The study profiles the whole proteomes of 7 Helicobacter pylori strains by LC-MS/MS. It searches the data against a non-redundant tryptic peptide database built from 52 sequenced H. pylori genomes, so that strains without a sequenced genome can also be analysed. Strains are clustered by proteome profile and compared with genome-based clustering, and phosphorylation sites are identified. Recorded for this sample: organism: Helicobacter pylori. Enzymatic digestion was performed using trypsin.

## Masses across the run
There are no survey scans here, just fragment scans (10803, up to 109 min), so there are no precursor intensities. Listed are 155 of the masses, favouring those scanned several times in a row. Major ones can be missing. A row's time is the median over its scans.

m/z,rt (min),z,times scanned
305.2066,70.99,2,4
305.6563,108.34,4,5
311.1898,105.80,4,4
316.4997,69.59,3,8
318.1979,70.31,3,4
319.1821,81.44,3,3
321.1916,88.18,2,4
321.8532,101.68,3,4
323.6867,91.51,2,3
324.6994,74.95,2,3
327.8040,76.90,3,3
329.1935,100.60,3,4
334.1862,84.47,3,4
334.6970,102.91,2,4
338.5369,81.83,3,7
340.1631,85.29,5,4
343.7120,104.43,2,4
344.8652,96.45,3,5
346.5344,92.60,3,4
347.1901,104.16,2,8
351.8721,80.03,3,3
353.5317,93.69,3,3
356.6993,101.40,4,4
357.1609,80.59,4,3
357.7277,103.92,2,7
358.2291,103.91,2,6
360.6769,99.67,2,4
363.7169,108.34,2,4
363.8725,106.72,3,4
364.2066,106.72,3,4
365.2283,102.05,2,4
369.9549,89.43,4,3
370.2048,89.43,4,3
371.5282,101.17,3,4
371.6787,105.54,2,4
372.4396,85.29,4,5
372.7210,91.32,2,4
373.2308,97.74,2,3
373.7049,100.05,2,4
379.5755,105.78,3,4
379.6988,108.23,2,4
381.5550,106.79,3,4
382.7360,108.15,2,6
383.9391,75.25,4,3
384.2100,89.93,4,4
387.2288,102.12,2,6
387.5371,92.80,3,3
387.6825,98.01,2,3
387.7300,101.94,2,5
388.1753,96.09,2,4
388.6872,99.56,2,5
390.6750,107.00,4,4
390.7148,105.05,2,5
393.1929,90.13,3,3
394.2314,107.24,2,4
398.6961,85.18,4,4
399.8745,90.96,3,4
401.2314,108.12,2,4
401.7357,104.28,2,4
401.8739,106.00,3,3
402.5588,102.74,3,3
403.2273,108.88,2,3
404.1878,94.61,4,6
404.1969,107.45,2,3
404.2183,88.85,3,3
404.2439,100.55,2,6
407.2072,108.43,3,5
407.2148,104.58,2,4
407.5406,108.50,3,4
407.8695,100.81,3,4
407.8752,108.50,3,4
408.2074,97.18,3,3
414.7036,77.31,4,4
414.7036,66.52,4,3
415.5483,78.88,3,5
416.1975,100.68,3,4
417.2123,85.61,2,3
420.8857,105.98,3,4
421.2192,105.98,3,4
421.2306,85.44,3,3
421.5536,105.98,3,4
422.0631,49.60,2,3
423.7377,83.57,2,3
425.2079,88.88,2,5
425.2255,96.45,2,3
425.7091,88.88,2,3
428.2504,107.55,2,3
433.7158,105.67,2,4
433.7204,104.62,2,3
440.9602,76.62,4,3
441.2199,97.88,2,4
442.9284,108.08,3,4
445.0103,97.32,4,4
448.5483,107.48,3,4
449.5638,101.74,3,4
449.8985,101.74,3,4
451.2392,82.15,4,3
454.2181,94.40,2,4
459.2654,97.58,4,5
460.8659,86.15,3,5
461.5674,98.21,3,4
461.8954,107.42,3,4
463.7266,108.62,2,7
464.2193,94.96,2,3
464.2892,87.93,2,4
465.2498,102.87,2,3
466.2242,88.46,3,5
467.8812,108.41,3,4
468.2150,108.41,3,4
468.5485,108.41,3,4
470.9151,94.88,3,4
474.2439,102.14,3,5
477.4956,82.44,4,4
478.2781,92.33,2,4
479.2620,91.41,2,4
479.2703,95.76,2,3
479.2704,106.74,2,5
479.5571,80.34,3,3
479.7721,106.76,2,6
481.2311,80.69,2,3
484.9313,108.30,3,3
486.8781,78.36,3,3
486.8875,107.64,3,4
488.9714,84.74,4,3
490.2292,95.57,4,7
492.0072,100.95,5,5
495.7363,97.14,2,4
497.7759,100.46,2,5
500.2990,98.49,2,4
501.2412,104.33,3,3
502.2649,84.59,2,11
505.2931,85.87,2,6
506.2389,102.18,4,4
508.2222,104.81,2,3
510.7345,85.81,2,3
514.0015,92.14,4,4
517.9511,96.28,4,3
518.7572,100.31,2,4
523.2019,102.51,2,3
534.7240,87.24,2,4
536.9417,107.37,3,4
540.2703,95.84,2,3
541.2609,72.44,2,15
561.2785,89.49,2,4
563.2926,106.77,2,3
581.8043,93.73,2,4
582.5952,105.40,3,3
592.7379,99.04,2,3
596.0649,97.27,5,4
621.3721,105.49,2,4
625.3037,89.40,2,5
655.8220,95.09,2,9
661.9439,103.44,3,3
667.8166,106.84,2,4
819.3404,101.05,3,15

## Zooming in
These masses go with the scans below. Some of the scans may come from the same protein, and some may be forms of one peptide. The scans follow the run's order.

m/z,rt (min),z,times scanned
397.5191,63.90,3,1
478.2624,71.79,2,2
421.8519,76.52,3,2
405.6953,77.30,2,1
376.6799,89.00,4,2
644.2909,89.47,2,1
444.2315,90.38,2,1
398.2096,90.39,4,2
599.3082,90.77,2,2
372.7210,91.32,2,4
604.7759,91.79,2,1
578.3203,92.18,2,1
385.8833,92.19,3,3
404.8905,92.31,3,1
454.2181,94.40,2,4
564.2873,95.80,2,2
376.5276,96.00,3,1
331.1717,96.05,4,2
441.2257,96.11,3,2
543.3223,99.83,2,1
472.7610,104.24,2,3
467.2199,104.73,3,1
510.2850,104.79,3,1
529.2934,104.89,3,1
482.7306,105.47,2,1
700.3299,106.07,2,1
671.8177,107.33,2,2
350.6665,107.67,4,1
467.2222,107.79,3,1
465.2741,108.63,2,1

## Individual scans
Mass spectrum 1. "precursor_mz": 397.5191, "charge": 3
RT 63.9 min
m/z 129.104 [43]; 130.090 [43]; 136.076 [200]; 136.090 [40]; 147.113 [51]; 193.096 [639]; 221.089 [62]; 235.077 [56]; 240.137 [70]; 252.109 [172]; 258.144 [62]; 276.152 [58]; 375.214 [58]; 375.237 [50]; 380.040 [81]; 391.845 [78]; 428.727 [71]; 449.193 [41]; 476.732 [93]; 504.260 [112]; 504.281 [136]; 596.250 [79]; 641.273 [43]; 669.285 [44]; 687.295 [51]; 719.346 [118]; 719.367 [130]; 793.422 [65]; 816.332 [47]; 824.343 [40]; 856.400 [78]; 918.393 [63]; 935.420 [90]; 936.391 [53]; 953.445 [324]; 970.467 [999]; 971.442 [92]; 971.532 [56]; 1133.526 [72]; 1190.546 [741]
Labelled peaks:
136.08 imm Y
147.11 y1
193.10 a2
221.09 b2
252.11 internal NH
258.14 y2-H2O
276.15 y2
391.85 prec-NH3+++
449.19 b8-H2O++
476.73 y8-H2O++
504.26 y4
669.29 b6-H2O
687.30 b6
719.37 y6
816.33 b7
856.40 y7
953.45 y8-NH3
970.47 y8
1133.53 y9
1190.55 prec
Proposed peptide: GYNHSQEVEK
Estimated probability: 99%
Could also be: n/a
From: NAD(P)H-dependent oxidoreductase (F7218_07480, A0A5M8VN75)

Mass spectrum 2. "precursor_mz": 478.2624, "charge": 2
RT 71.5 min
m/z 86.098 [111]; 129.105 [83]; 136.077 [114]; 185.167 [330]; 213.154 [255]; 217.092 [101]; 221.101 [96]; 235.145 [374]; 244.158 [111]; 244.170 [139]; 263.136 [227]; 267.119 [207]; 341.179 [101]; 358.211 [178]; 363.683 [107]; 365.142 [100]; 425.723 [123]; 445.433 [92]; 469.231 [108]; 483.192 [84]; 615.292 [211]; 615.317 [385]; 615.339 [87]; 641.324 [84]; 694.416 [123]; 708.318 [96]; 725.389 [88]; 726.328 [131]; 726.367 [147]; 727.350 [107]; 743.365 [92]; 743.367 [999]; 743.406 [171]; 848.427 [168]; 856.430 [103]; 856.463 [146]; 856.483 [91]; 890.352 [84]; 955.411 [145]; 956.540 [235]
Labelled peaks:
86.10 imm L/I
129.11 y1-H2O
185.17 a2
244.17 y2
341.18 y3-NH3
358.21 y3
363.68 y6-NH3++
615.32 y5
743.37 y6
856.46 y7
Proposed peptide: VLQEQNPK
Estimated probability: 99%
Could also be: n/a
From: a variant or close relative of L-glutamate gamma-semialdehyde dehydrogenase (A0A6F8ESG6)

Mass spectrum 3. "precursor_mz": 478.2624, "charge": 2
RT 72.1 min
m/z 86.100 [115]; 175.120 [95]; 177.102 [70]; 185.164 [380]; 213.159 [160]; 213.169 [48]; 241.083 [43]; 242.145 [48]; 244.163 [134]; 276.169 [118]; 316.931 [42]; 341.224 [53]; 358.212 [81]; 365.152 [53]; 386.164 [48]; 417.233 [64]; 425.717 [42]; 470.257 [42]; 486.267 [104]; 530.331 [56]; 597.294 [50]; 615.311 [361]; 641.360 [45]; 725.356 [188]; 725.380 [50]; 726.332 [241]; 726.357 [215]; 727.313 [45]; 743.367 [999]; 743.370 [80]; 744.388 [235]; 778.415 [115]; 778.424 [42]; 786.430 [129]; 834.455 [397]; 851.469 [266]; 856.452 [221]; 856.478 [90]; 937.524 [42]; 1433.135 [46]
Same precursor as scan 2. Shared peaks include scan 2's y2, y3, y5, y6 and y7.
Labelled peaks:
185.16 a2
213.16 b2
244.16 y2
341.22 b3
358.21 y3
386.16 internal QEQ
470.26 b4
486.27 y4
597.29 y5-H2O
615.31 y5
725.36 y6-H2O
726.33 y6-NH3
743.37 y6
856.45 y7
Proposed peptide: VLQEQNPK
Estimated probability: 99%
Could also be: n/a
From: a variant or close relative of L-glutamate gamma-semialdehyde dehydrogenase (A0A6F8ESG6)

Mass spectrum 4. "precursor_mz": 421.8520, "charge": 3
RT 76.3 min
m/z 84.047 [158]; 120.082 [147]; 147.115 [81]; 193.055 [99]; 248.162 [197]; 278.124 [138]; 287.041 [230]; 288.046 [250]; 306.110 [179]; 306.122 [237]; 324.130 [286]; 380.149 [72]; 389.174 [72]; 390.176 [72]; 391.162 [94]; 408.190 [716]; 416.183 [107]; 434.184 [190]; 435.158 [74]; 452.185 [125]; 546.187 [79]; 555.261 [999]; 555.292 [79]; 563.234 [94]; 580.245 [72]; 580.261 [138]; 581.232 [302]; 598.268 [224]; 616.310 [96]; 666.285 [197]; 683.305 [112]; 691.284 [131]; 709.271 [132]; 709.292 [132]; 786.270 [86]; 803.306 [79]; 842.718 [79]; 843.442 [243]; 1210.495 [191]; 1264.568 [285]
Labelled peaks:
120.08 imm F
147.12 y1
248.16 y2
306.12 b2-H2O
324.13 b2
390.18 y3-H2O
391.16 y3-NH3
408.19 y3
416.18 prec-NH3+++
434.18 b3-H2O
435.16 b3-NH3
452.19 b3
555.26 y4
581.23 b4
666.29 y5-NH3
691.28 b5-H2O
709.29 b5
Proposed peptide: [Carbamidomethyl]-EHQEQFC[Carbamidomethyl]TK
Estimated probability: 70%
Could also be: EH[Carbamidomethyl]QEQFC[Carbamidomethyl]TK (5%)
The site of the modification is ambiguous.
From: Alcohol dehydrogenase (AM496_02885, A0ABD4B6E0), if the peptide is right

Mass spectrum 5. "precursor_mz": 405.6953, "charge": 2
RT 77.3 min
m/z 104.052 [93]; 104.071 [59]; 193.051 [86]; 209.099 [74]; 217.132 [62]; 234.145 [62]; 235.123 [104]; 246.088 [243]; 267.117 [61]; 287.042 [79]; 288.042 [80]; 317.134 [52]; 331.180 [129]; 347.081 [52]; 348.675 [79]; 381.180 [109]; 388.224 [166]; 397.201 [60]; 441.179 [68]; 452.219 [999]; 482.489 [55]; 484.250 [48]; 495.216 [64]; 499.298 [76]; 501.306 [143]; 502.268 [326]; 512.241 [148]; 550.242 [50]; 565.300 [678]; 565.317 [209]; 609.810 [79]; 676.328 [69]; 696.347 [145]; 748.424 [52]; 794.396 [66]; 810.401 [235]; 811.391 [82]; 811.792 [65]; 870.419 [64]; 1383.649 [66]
Labelled peaks:
104.05 imm M
234.15 y2
246.09 b3
348.68 y6++
381.18 y3
452.22 y4
501.31 y5-CH4SO
565.30 y5
696.35 y6
Proposed peptide: GGMIAM[Oxidation]SK
Estimated probability: 99%
Could also be: n/a
From: 3-oxoacyl-[acyl-carrier-protein] reductase (fabG, A0A7K1P154)

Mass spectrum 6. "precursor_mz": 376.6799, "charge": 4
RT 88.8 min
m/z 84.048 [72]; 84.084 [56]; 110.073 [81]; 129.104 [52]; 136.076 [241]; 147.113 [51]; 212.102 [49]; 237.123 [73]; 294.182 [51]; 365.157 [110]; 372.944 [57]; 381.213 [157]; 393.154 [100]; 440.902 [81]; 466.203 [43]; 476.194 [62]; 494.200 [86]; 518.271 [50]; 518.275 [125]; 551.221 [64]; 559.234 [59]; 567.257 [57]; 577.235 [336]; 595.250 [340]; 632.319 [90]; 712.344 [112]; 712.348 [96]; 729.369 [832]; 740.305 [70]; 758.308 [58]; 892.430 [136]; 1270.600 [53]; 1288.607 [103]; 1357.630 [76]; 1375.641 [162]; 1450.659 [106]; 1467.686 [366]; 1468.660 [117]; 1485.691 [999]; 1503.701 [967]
Labelled peaks:
110.07 imm H
129.10 y1-H2O
136.08 imm Y
147.11 y1
212.10 internal PN
294.18 y2
381.21 y3
393.15 b4-NH3
494.20 b5-NH3
518.27 y4
595.25 b6-NH3
632.32 y5
712.34 y6-NH3
729.37 y6
758.31 b7-NH3
892.43 y7
1270.60 y11-H2O
1288.61 y11
1357.63 y12-H2O
1375.64 y12
1503.70 prec
Proposed peptide: QSGHTTYPNHSFK
Estimated probability: 99%
Could also be: n/a
From: L-glutamate gamma-semialdehyde dehydrogenase (A0A6F8ESG6)

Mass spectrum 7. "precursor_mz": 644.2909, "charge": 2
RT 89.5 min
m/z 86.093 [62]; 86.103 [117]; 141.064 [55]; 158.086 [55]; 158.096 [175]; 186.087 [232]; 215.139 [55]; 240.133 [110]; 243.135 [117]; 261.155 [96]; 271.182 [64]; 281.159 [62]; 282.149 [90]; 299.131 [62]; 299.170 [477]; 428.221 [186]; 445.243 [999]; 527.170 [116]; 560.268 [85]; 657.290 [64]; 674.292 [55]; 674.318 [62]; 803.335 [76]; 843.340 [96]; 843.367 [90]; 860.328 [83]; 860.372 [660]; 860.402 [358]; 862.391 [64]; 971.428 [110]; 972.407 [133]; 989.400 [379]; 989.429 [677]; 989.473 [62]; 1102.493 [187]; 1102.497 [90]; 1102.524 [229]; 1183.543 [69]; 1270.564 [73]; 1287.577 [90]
Labelled peaks:
186.09 b2
215.14 internal LE-CO
243.14 internal LE
261.16 y2
271.18 a3
281.16 b3-H2O
282.15 b3-NH3
299.17 b3
428.22 b4
445.24 y4
560.27 y5
657.29 y6-NH3
674.32 y6
843.34 b8
860.37 y8
972.41 y9-NH3
989.43 y9
1102.50 y10
1287.58 prec
Proposed peptide: NALEGENDPSNK
Estimated probability: 99%
Could also be: n/a
From: Uncharacterized protein (BCM300_00756, A0A238GV27)

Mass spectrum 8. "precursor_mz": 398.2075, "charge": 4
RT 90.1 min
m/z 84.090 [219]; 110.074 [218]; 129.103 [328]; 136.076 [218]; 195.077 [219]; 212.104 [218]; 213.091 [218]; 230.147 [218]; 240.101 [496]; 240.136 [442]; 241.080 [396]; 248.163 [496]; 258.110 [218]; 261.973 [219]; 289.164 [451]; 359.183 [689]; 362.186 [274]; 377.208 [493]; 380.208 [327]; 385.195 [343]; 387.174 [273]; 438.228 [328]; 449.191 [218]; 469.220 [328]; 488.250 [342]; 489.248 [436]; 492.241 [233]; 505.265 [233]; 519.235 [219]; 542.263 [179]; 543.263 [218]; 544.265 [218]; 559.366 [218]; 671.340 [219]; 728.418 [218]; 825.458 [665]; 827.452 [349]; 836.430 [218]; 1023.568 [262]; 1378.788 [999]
Labelled peaks: no assignments
Proposed peptide: no confident match

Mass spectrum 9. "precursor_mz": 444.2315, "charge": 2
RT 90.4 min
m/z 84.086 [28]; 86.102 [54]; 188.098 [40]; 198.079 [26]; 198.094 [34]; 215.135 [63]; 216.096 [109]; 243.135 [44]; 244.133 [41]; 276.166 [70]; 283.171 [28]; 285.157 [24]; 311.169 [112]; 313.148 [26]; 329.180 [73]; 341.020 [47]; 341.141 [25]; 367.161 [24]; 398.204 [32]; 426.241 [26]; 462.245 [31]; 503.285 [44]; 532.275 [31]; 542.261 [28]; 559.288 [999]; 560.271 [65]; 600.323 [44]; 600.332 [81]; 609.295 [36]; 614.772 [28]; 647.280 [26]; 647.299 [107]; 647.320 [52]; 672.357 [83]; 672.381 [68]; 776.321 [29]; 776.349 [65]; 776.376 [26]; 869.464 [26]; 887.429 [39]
Labelled peaks:
216.10 b2
276.17 y2
311.17 b3-H2O
329.18 b3
426.24 b4
542.26 y5-NH3
559.29 y5
672.36 y6
Proposed peptide: NTIPGETR
Estimated probability: 85%
Could also be: n/a
From: Serine hydroxymethyltransferase (glyA, P56089)

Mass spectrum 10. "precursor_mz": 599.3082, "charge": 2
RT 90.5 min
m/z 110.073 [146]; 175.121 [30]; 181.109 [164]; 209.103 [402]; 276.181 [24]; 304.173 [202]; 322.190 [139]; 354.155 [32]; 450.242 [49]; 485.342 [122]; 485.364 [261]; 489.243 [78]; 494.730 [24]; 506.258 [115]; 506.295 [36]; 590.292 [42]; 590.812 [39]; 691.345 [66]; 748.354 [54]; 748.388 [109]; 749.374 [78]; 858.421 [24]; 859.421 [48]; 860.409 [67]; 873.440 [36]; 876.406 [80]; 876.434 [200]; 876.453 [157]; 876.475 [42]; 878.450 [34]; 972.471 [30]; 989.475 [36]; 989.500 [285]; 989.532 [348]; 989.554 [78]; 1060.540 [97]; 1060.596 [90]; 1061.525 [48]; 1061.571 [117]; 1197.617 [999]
Labelled peaks:
110.07 imm H
175.12 y1
181.11 a2
209.10 b2
304.17 b3-H2O
322.19 b3
450.24 b4
489.24 y4-NH3
691.35 y6
748.39 y7
859.42 y8-NH3
876.43 y8
972.47 y9-NH3
989.53 y9
1060.54 y10
1197.62 prec
Proposed peptide: HAIQGANPAYR
Estimated probability: 99%
Could also be: n/a
From: Lactate utilization protein C (B0X69_08030, A0A083YDS8)

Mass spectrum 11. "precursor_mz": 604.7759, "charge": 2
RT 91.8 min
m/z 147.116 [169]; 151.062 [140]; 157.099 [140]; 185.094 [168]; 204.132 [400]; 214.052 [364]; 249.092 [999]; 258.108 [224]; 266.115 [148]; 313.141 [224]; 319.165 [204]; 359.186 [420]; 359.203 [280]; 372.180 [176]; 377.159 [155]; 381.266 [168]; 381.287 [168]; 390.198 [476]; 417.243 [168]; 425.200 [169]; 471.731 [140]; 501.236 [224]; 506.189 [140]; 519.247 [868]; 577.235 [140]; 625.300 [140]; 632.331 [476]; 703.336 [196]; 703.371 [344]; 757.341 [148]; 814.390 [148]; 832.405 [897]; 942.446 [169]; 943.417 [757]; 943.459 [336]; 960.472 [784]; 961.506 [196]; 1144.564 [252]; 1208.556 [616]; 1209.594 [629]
Labelled peaks:
147.12 y1
185.09 b2-CH4SO
204.13 y2
249.09 b2
258.11 internal QE
319.17 y3
377.16 b3
390.20 y4
471.73 y9-H2O++
501.24 y5-H2O
506.19 b4
519.25 y5
577.24 b5
632.33 y6
703.37 y7
814.39 y8-H2O
832.41 y8
942.45 y9-H2O
943.46 y9-NH3
960.47 y9
1208.56 prec
Proposed peptide: TM[Oxidation]QEAIEADGK
Estimated probability: 99%
Could also be: n/a
From: Fumarate reductase cytochrome b subunit (frdC, O06912)

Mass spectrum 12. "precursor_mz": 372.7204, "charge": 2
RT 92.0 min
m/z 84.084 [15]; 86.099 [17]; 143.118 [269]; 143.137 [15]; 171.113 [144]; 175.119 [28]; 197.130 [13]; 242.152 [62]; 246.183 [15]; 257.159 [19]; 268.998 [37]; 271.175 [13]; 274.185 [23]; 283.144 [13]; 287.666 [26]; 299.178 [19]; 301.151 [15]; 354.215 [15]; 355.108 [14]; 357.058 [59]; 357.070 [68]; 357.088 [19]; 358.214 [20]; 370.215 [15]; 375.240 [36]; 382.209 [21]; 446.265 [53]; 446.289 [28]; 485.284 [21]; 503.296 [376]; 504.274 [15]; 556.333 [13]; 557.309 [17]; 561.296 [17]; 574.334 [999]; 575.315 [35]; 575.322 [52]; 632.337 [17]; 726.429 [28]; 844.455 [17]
Labelled peaks:
86.10 imm L/I
143.12 a2
171.11 b2
175.12 y1
242.15 b3
257.16 y2-NH3
274.19 y2
287.67 y6++
301.15 internal AGAT
358.21 y3-NH3
370.22 b5
375.24 y3
446.27 y4
485.28 y5-H2O
503.30 y5
557.31 y6-NH3
574.33 y6
Proposed peptide: GIAGATVR
Estimated probability: 99%
Could also be: n/a
From: Sensor histidine kinase CheAY (cheAY, O25153)

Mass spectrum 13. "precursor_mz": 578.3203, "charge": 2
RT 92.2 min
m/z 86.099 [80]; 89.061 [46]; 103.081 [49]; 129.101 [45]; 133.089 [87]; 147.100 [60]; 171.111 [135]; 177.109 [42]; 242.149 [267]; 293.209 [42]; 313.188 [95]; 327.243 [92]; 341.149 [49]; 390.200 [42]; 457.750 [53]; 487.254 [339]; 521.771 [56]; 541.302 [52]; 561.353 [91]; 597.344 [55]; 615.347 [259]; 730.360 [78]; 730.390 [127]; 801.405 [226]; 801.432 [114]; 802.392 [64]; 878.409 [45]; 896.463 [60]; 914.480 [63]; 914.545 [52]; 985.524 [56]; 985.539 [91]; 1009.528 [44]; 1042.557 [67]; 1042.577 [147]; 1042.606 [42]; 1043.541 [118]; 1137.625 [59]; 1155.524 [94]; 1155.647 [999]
Labelled peaks:
86.10 imm L/I
129.10 y1-H2O
171.11 b2
242.15 b3
313.19 internal GALA
390.20 y3
457.75 y8++
487.25 y4
521.77 y10++
541.30 b6
597.34 y5-H2O
615.35 y5
730.36 y6
801.41 y7
914.48 y8
985.52 y9
1009.53 b10
1042.56 y10
Proposed peptide: IGALADKPNEK
Estimated probability: 99%
Could also be: n/a
From: L-glutamate gamma-semialdehyde dehydrogenase (A0A6F8ESG6)

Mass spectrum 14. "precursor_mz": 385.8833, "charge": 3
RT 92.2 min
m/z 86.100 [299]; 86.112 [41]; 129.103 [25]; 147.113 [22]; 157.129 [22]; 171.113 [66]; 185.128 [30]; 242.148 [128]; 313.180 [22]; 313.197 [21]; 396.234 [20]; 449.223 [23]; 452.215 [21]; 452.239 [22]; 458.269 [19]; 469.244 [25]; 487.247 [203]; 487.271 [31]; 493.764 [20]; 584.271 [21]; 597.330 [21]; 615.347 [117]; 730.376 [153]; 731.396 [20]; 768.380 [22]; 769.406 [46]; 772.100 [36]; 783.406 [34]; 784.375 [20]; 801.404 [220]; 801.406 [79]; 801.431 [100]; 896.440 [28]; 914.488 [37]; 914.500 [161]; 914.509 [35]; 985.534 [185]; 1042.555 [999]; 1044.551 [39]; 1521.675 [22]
The same neutral mass as scan 13, at another charge and at about the same time. The peaks in common include scan 13's b3, y4, y5, y6, y7, y8, y9 and y10.
Labelled peaks:
129.10 y1-H2O
147.11 y1
171.11 b2
185.13 internal AL
242.15 b3
469.24 y4-H2O
487.25 y4
597.33 y5-H2O
615.35 y5
730.38 y6
783.41 y7-H2O
801.41 y7
914.50 y8
985.53 y9
1042.56 y10
Proposed peptide: IGALADKPNEK
Estimated probability: 99%
Could also be: n/a
From: L-glutamate gamma-semialdehyde dehydrogenase (A0A6F8ESG6)

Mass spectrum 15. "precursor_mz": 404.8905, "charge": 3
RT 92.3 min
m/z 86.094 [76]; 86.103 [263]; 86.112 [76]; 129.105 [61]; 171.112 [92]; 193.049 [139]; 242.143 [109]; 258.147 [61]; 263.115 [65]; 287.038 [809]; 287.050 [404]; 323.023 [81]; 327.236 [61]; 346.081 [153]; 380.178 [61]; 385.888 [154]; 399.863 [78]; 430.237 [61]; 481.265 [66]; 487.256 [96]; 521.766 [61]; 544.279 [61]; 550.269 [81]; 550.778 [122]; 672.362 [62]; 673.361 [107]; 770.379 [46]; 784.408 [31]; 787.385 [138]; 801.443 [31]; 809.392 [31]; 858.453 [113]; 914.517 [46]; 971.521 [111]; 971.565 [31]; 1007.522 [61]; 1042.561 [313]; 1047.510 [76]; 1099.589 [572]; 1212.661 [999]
Compared with scan 14, the neutral mass is about 57.02 Da heavier. The peaks in common include scan 14's b2 and y4. Moved by the same mass: scan 14's y5 to 672.36, y6 to 787.39, y8 to 971.52, y9 to 1042.56, y10 to 1099.59.
Labelled peaks:
86.09 imm L/I
171.11 b2
258.15 y2-H2O
487.26 y4
672.36 y5
770.38 y6-NH3
787.39 y6
858.45 y7
971.52 y8
1042.56 y9
1099.59 y10
1212.66 prec
Proposed peptide: IGALADK[Carbamidomethyl]PNEK
Estimated probability: 50%
Could also be: IGALAD[Carbamidomethyl]KPNEK (5%)
The site of the modification is ambiguous.
From: L-glutamate gamma-semialdehyde dehydrogenase (A0A6F8ESG6), if the peptide is right

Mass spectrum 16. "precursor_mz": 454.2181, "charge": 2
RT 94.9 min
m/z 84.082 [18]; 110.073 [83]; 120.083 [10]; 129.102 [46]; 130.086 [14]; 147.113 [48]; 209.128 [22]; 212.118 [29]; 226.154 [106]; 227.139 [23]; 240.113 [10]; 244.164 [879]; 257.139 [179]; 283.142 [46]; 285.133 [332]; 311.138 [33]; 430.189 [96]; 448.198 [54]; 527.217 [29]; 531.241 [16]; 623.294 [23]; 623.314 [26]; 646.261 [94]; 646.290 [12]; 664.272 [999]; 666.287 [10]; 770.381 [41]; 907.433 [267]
Labelled peaks:
110.07 imm H
120.08 imm F
129.10 y1-H2O
130.09 y1-NH3
147.11 y1
226.15 y2-H2O
227.14 y2-NH3
244.16 y2
257.14 a2
283.14 internal FY-CO
285.13 b2
311.14 internal FY
430.19 b3-H2O
448.20 b3
531.24 b4-H2O
623.29 y5
646.26 b5-H2O
664.27 b5
770.38 y6
907.43 prec
Proposed peptide: HFYTDPK
Estimated probability: 99%
Could also be: n/a
From: Alcohol dehydrogenase (AM496_02885, A0ABD4B6E0)

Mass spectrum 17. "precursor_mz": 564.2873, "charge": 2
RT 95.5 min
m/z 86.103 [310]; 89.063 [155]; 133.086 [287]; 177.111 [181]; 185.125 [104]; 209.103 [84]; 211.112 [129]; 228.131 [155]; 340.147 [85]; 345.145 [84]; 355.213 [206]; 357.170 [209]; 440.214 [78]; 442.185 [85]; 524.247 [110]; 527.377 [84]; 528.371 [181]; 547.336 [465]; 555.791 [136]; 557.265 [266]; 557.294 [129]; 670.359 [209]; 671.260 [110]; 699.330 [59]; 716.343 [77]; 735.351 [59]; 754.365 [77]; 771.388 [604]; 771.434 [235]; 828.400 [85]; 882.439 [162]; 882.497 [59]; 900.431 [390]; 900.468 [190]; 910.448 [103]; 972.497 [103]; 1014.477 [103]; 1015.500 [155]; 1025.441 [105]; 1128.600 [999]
Labelled peaks:
211.11 b2-NH3
228.13 b2
340.15 b3-NH3
355.21 y3
357.17 b3
440.21 b4-H2O
557.27 y5
670.36 y6
754.37 y7-NH3
771.39 y7
882.44 y8-H2O
900.43 y8
1014.48 y9
Proposed peptide: LNETLSDHAK
Estimated probability: 99%
Could also be: n/a
From: NAD(P)H-dependent oxidoreductase (F7218_07480, A0A5M8VN75)

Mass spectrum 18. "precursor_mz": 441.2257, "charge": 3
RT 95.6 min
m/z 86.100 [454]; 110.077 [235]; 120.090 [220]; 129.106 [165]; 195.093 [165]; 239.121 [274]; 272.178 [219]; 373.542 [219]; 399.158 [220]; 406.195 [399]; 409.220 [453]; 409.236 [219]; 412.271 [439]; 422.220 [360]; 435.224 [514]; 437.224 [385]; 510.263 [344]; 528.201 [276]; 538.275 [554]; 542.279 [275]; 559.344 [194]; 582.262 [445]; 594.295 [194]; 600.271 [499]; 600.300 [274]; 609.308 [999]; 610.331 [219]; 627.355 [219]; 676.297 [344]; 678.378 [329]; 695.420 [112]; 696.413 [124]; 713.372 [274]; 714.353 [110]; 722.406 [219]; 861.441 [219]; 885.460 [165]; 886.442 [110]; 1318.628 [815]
Labelled peaks:
409.24 y3
435.22 prec-H2O+++
538.28 y4
542.28 y9++
582.26 b5-H2O
600.27 b5
609.31 y5
713.37 b6
722.41 y6
885.46 y7
Proposed peptide: HTPTYIAEHPR
Estimated probability: 99%
Could also be: n/a
From: Uncharacterized protein (ATCC43526_ICEHptfs3_16, A0A060CQR7)

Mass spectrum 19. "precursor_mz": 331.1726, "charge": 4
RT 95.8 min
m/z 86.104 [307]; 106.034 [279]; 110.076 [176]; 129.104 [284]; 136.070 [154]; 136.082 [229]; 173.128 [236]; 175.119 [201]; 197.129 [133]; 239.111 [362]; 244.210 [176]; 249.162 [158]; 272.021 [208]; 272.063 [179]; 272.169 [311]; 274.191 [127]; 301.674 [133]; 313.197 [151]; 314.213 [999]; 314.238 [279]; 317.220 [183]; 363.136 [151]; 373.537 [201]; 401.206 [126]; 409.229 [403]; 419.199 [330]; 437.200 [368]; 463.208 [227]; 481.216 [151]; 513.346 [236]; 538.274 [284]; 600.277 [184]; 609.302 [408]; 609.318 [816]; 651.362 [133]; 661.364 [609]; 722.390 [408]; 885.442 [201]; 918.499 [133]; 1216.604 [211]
Same neutral mass as scan 18, at another charge and at about the same time. Shared peaks include scan 18's b5, y3, y4, y5, y6 and y7.
Labelled peaks:
175.12 y1
239.11 b2
272.17 y2
409.23 y3
419.20 b4-H2O
538.27 y4
600.28 b5
609.32 y5
722.39 y6
885.44 y7
Proposed peptide: HTPTYIAEHPR
Estimated probability: 99%
Could also be: n/a
From: Uncharacterized protein (ATCC43526_ICEHptfs3_16, A0A060CQR7)

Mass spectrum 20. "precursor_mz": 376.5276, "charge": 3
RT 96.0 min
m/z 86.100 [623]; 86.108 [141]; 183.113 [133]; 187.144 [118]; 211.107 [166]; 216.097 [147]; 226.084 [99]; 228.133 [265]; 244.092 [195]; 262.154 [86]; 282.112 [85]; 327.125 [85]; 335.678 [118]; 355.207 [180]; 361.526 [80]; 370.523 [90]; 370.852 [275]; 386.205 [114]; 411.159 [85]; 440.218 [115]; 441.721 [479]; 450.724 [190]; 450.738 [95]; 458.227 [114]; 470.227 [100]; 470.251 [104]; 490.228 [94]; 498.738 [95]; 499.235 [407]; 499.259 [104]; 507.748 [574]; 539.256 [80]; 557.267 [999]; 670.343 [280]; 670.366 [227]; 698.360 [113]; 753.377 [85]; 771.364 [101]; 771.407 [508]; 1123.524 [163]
Same neutral mass as scan 17, at another charge and at about the same time. Recurring here: that scan's b2, y3 and y5.
Labelled peaks:
211.11 b2-NH3
216.10 internal NE-CO
226.08 internal NE-H2O
228.13 b2
244.09 internal NE
335.68 y6++
355.21 y3
370.52 prec-H2O+++
370.85 prec-NH3+++
386.21 y7++
411.16 internal SDHA
440.22 b4-H2O
441.72 y8-H2O++
450.72 y8++
458.23 b4
470.23 y4
498.74 y9-H2O++
499.24 y9-NH3++
507.75 y9++
539.26 y5-H2O
557.27 y5
670.34 y6
753.38 y7-H2O
771.41 y7
Proposed peptide: LNETLSDHAK
Estimated probability: 99%
Could also be: n/a
From: NAD(P)H-dependent oxidoreductase (F7218_07480, A0A5M8VN75)

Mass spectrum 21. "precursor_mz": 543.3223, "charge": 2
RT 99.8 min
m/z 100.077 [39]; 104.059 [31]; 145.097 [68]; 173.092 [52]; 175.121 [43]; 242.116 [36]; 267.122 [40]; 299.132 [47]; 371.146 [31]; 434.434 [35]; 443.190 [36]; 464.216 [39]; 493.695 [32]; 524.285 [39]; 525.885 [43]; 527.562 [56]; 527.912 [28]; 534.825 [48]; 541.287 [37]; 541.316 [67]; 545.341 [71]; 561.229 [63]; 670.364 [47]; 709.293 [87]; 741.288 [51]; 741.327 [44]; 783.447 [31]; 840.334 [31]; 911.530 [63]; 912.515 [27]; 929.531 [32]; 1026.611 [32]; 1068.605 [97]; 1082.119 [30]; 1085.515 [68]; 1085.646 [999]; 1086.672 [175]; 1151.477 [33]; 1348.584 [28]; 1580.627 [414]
Labelled peaks:
175.12 y1
524.29 b5-NH3
534.83 prec-NH3++
541.32 b5
545.34 y4
670.36 b6
783.45 b7
911.53 b8
912.52 y8-NH3
929.53 y8
Proposed peptide: RVAVDELKR
Estimated probability: 90%
Could also be: n/a
From: CopG family transcriptional regulator (EC547_02820, A0AB37V0A3)

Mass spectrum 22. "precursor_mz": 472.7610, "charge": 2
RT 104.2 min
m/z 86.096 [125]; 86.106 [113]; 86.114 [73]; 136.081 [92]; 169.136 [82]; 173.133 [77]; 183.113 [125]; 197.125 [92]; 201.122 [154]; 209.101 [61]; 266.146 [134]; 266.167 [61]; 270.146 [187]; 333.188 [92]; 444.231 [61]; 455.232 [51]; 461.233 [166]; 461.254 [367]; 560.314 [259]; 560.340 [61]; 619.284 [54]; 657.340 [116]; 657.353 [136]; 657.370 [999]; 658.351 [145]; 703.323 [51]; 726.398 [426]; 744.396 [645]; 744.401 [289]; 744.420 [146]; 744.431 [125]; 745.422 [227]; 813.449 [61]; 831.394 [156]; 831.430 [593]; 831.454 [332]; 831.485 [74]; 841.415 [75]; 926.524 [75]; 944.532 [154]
Labelled peaks:
86.10 imm L/I
183.11 b2-H2O
201.12 b2
270.15 b3-H2O
333.19 y3
560.31 y5
657.37 y6
726.40 y7-H2O
744.40 y7
831.43 y8
Proposed peptide: ISSPVQSAR
Estimated probability: 99%
Could also be: n/a
From: Uncharacterized protein (BCM300_00756, A0A238GV27)

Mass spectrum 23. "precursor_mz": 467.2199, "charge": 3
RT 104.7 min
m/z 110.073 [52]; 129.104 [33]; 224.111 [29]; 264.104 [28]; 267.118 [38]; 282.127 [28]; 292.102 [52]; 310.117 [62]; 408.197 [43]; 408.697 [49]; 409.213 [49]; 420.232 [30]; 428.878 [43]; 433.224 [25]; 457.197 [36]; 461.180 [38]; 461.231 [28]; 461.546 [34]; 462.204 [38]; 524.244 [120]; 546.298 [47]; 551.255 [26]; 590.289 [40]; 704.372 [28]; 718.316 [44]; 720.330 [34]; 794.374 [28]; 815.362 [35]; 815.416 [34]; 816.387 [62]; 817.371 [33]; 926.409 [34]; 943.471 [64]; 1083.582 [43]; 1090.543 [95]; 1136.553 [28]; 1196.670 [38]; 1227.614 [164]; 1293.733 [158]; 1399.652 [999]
Labelled peaks:
110.07 imm H
292.10 b3-H2O
310.12 b3
408.20 y6++
409.21 y3
420.23 internal KPH[Carbamidomethyl]
428.88 y10+++
461.55 prec-NH3+++
524.24 y4
718.32 y5
943.47 y7
1090.54 y8
1227.61 y9
1399.65 prec
Proposed peptide: DGHFKPH[Carbamidomethyl]DFSR
Estimated probability: 75%
Could also be: n/a
From: Alcohol dehydrogenase (AM496_02885, A0ABD4B6E0), if the peptide is right

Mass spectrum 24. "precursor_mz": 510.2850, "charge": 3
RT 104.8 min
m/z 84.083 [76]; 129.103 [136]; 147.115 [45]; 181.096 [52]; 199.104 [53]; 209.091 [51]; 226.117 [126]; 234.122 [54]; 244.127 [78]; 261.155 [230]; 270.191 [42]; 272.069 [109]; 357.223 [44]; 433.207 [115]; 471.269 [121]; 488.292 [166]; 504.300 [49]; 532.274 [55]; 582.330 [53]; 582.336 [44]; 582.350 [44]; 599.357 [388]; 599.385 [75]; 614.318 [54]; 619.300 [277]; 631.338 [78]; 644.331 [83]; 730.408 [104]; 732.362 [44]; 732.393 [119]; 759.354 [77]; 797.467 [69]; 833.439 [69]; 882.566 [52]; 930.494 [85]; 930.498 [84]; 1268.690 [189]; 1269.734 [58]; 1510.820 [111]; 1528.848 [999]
Labelled peaks:
129.10 y1-H2O
147.12 y1
244.13 y2-NH3
261.16 y2
270.19 b2
357.22 b3
433.21 y4
471.27 b4
532.27 y5
582.34 b5-NH3
599.36 b5
619.30 y6
732.39 y7
797.47 b7
833.44 y8
930.49 y9
1268.69 b12
1528.85 prec
Proposed peptide: RLSNKPTISVGDNK
Estimated probability: 99%
Could also be: n/a
From: Malonyl CoA-acyl carrier protein transacylase (AM496_01155, A0ABD4B7J0)

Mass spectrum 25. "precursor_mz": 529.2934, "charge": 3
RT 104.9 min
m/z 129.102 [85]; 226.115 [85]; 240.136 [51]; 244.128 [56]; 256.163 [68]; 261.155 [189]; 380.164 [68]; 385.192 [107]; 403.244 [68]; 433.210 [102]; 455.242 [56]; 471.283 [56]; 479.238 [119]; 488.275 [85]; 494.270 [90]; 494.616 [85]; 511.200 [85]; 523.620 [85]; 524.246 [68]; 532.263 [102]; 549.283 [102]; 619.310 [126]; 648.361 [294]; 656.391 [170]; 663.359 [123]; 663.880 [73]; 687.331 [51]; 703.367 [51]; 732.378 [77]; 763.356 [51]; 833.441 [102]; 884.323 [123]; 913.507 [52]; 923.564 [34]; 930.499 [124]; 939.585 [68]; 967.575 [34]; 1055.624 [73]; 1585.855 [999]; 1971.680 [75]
Against scan 24, the neutral mass is about 57.03 Da heavier. The peaks in common include scan 24's y2, y4, y5, y6, y7, y8 and y9. Moved by the same mass: scan 24's b5 to 656.39.
Labelled peaks:
129.10 y1-H2O
244.13 y2-NH3
261.16 y2
433.21 y4
523.62 prec-NH3+++
532.26 y5
619.31 y6
656.39 b5
663.36 b12++
732.38 y7
833.44 y8
930.50 y9
939.59 a8
967.58 b8
Proposed peptide: [Carbamidomethyl]-RLSNKPTISVGDNK
Estimated probability: 55%
Could also be: RLSNK[Carbamidomethyl]PTISVGDNK (15%)
The site of the modification is ambiguous.
From: Malonyl CoA-acyl carrier protein transacylase (AM496_01155, A0ABD4B7J0), if the peptide is right

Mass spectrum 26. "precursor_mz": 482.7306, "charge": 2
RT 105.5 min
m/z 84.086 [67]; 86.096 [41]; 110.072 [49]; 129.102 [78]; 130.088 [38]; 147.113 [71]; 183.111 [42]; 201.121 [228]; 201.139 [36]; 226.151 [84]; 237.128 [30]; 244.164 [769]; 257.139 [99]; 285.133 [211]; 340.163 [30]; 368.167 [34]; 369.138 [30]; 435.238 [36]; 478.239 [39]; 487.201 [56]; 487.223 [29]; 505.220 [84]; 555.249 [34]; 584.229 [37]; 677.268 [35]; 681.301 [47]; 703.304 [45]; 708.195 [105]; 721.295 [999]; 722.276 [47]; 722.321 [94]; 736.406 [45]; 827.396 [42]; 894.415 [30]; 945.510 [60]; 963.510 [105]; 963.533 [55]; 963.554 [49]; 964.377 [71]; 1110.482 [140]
Labelled peaks:
110.07 imm H
129.10 y1-H2O
130.09 y1-NH3
147.11 y1
244.16 y2
257.14 a2
285.13 b2
721.30 b5
827.40 y6
Proposed peptide: HFYTD[Carbamidomethyl]PK
Estimated probability: 40%
Could also be: n/a
From: Alcohol dehydrogenase (AM496_02885, A0ABD4B6E0), if the peptide is right

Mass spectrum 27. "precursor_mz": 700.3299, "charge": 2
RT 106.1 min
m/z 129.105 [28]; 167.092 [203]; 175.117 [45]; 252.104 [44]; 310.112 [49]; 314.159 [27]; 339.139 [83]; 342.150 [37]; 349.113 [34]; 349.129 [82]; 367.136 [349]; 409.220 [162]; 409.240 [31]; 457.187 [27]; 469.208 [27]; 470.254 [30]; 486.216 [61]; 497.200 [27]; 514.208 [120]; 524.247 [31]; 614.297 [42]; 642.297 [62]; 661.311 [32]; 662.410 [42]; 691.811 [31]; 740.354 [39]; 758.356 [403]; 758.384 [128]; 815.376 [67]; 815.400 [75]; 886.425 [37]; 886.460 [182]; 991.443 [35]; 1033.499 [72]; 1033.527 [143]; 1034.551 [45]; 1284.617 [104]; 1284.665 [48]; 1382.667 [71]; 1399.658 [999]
Labelled peaks:
175.12 y1
339.14 a3
349.13 b3-H2O
367.14 b3
409.22 y3
470.25 internal H[Carbamidomethyl]FK
514.21 b4
524.25 y4
614.30 y9++
642.30 b5
661.31 y5
691.81 prec-NH3++
740.35 y6-H2O
758.36 y6
886.46 y7
991.44 b8
1033.53 y8
1284.62 y10
1399.66 prec
Proposed peptide: DGH[Carbamidomethyl]FKPHDFSR
Estimated probability: 55%
Could also be: [Carbamidomethyl]-DGHFKPHDFSR (15%)
The site of the modification is ambiguous.
From: Alcohol dehydrogenase (AM496_02885, A0ABD4B6E0), if the peptide is right

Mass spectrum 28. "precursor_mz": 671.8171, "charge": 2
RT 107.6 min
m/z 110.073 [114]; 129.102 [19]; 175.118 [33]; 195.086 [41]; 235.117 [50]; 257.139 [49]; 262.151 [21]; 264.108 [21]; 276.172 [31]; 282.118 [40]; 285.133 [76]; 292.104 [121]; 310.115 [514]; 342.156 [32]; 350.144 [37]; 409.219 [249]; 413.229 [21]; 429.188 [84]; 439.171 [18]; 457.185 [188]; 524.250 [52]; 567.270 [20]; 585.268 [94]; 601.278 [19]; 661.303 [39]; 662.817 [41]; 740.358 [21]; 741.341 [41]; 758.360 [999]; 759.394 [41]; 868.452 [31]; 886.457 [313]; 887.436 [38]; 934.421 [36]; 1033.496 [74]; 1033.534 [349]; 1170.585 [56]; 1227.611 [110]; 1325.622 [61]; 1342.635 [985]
Labelled peaks:
110.07 imm H
175.12 y1
257.14 internal HF-CO
262.15 y2
276.17 internal FK
282.12 a3
285.13 internal HF
292.10 b3-H2O
310.12 b3
342.16 internal GHF
409.22 y3
413.23 internal HFK
429.19 a4
439.17 b4-H2O
457.19 b4
524.25 y4
567.27 b5-H2O
661.30 y5
662.82 prec-H2O++
740.36 y6-H2O
741.34 y6-NH3
758.36 y6
868.45 y7-H2O
886.46 y7
934.42 b8
1033.53 y8
1170.59 y9
1227.61 y10
1342.64 prec
Proposed peptide: DGHFKPHDFSR
Estimated probability: 99%
Could also be: n/a
From: Alcohol dehydrogenase (AM496_02885, A0ABD4B6E0)

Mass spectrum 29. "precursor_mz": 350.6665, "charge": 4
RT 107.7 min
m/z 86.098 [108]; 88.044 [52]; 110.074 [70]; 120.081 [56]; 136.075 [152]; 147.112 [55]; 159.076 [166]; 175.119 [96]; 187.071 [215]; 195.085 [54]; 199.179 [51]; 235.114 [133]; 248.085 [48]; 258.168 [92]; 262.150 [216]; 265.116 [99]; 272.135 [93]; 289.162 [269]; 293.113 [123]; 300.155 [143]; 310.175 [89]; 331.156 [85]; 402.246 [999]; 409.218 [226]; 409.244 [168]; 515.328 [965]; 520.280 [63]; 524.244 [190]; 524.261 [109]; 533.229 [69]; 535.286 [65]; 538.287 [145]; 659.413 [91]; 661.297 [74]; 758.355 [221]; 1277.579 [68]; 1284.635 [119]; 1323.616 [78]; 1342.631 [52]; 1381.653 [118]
Labelled peaks:
120.08 imm F
175.12 y1
262.15 y2
331.16 y5++
409.22 y3
524.24 y4
661.30 y5
758.36 y6
Proposed peptide: [Carbamidomethyl]-DGHFKPHDFSR
Estimated probability: 45%
Could also be: DGH[Carbamidomethyl]FKPHDFSR (15%); DGHFK[Carbamidomethyl]PHDFSR (5%)
The site of the modification is ambiguous.
From: Alcohol dehydrogenase (AM496_02885, A0ABD4B6E0), if the peptide is right

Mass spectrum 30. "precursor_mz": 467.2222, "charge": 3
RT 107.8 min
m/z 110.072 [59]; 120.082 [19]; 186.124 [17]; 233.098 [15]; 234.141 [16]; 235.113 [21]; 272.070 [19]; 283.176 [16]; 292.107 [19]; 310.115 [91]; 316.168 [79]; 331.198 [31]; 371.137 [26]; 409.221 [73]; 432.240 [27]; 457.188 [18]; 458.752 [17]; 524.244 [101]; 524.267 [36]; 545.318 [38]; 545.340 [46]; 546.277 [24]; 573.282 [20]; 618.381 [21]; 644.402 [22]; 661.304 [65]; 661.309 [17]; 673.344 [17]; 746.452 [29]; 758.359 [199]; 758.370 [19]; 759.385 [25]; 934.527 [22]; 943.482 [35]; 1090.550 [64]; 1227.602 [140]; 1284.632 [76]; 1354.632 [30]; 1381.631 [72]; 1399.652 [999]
Compared with scan 28, the neutral mass is about 57.03 Da heavier. The peaks in common include that scan's b3, b4, y3, y4, y5 and y6. Moved by the same mass: scan 28's y7 to 943.48, y8 to 1090.55, y9 to 1227.60, y10 to 1284.63.
Labelled peaks:
110.07 imm H
120.08 imm F
292.11 b3-H2O
310.12 b3
409.22 y3
457.19 b4
524.24 y4
661.30 y5
758.36 y6
943.48 y7
1090.55 y8
1227.60 y9
1284.63 y10
1399.65 prec
Proposed peptide: DGHFK[Carbamidomethyl]PHDFSR
Estimated probability: 90%
Could also be: n/a
From: Alcohol dehydrogenase (AM496_02885, A0ABD4B6E0)

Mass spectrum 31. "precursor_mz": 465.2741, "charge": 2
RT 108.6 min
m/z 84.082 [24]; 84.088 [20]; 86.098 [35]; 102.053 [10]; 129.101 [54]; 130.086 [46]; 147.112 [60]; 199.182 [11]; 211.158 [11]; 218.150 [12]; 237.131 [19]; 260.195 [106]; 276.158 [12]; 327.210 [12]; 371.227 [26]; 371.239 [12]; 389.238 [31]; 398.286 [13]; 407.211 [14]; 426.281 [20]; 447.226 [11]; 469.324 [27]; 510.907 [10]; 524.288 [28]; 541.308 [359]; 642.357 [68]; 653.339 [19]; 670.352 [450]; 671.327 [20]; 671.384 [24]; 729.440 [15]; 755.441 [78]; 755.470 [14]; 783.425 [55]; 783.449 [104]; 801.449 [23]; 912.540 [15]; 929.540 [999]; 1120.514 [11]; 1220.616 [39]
Compared with scan 21, the neutral mass is about 156.10 Da lighter. The peaks in common include that scan's b5 and b6. Shifted by that mass: scan 21's y4 to 389.24 (y3 here).
Labelled peaks:
84.08 imm K-NH3
86.10 imm L/I
102.05 imm E
129.10 y1-H2O
130.09 y1-NH3
147.11 y1
260.20 y2
327.21 b3
371.23 y3-H2O
389.24 y3
398.29 a4
426.28 b4
524.29 b5-NH3
541.31 b5
642.36 a6
670.35 b6
755.44 a7
783.43 b7
929.54 prec
Proposed peptide: RVAVDELK
Estimated probability: 99%
Could also be: n/a
From: CopG family transcriptional regulator (EC547_02820, A0AB37V0A3)

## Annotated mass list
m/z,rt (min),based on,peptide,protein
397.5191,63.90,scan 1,GYNHSQEVEK,NAD(P)H-dependent oxidoreductase (A0A5M8VN75)
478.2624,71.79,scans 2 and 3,VLQEQNPK,a variant or close relative of L-glutamate gamma-semialdehyde dehydrogenase (A0A6F8ESG6)
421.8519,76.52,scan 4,[Carbamidomethyl]-EHQEQFC[Carbamidomethyl]TK (uncertain),"Alcohol dehydrogenase (A0ABD4B6E0), if the peptide is right"
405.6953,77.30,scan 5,GGMIAM[Oxidation]SK,fabG
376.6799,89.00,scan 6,QSGHTTYPNHSFK,L-glutamate gamma-semialdehyde dehydrogenase (A0A6F8ESG6)
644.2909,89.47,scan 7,NALEGENDPSNK,Uncharacterized protein (A0A238GV27)
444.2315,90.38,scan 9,NTIPGETR,glyA
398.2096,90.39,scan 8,not assigned,-
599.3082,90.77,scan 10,HAIQGANPAYR,Lactate utilization protein C (A0A083YDS8)
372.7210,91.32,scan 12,GIAGATVR,cheAY
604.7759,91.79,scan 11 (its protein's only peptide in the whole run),TM[Oxidation]QEAIEADGK,frdC (rests on one peptide)
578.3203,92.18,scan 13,IGALADKPNEK,L-glutamate gamma-semialdehyde dehydrogenase (A0A6F8ESG6)
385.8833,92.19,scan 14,IGALADKPNEK,L-glutamate gamma-semialdehyde dehydrogenase (A0A6F8ESG6)
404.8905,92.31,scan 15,IGALADK[Carbamidomethyl]PNEK (uncertain),"L-glutamate gamma-semialdehyde dehydrogenase (A0A6F8ESG6), if the peptide is right"
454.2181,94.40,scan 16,HFYTDPK,Alcohol dehydrogenase (A0ABD4B6E0)
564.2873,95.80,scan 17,LNETLSDHAK,NAD(P)H-dependent oxidoreductase (A0A5M8VN75)
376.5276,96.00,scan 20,LNETLSDHAK,NAD(P)H-dependent oxidoreductase (A0A5M8VN75)
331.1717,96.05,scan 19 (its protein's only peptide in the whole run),HTPTYIAEHPR,Uncharacterized protein (A0A060CQR7) (rests on one peptide)
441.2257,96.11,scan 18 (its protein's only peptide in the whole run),HTPTYIAEHPR,Uncharacterized protein (A0A060CQR7) (rests on one peptide)
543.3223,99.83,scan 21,RVAVDELKR,CopG family transcriptional regulator (A0AB37V0A3)
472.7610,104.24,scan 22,ISSPVQSAR,Uncharacterized protein (A0A238GV27)
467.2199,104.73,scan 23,DGHFKPH[Carbamidomethyl]DFSR (uncertain),"Alcohol dehydrogenase (A0ABD4B6E0), if the peptide is right"
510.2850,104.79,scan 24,RLSNKPTISVGDNK,Malonyl CoA-acyl carrier protein transacylase (A0ABD4B7J0)
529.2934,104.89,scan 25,[Carbamidomethyl]-RLSNKPTISVGDNK (uncertain),"Malonyl CoA-acyl carrier protein transacylase (A0ABD4B7J0), if the peptide is right"
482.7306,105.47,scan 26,HFYTD[Carbamidomethyl]PK (only a guess),"Alcohol dehydrogenase (A0ABD4B6E0), if the peptide is right"
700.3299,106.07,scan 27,DGH[Carbamidomethyl]FKPHDFSR (uncertain),"Alcohol dehydrogenase (A0ABD4B6E0), if the peptide is right"
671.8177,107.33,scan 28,DGHFKPHDFSR,Alcohol dehydrogenase (A0ABD4B6E0)
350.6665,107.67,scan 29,[Carbamidomethyl]-DGHFKPHDFSR (only a guess),"Alcohol dehydrogenase (A0ABD4B6E0), if the peptide is right"
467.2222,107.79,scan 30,DGHFK[Carbamidomethyl]PHDFSR,Alcohol dehydrogenase (A0ABD4B6E0)
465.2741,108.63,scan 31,RVAVDELK,CopG family transcriptional regulator (A0AB37V0A3)

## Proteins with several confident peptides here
- Scans 1, 17 and 20: 2 peptides of NAD(P)H-dependent oxidoreductase (F7218_07480, A0A5M8VN75). These scans cover residues 20-29 and 47-56 of its 194 residues.
- Scans 2, 3, 6, 13 and 14: 3 peptides of L-glutamate gamma-semialdehyde dehydrogenase (A0A6F8ESG6) or of its close relatives. Scan 15 may belong here too.
- Scans 7 and 22: 2 peptides of Uncharacterized protein (BCM300_00756, A0A238GV27). These scans cover residues 23-31 and 41-52 of its 101 residues.
- Scans 16, 28 and 30: 2 peptides of Alcohol dehydrogenase (AM496_02885, A0ABD4B6E0). These scans cover residues 14-24 and 223-229 of its 348 residues. Scans 4, 23, 26, 27 and 29 may belong here too.
- Scans 21 and 31: 2 peptides of CopG family transcriptional regulator (EC547_02820, A0AB37V0A3). These scans cover residues 14-22 of its 81 residues.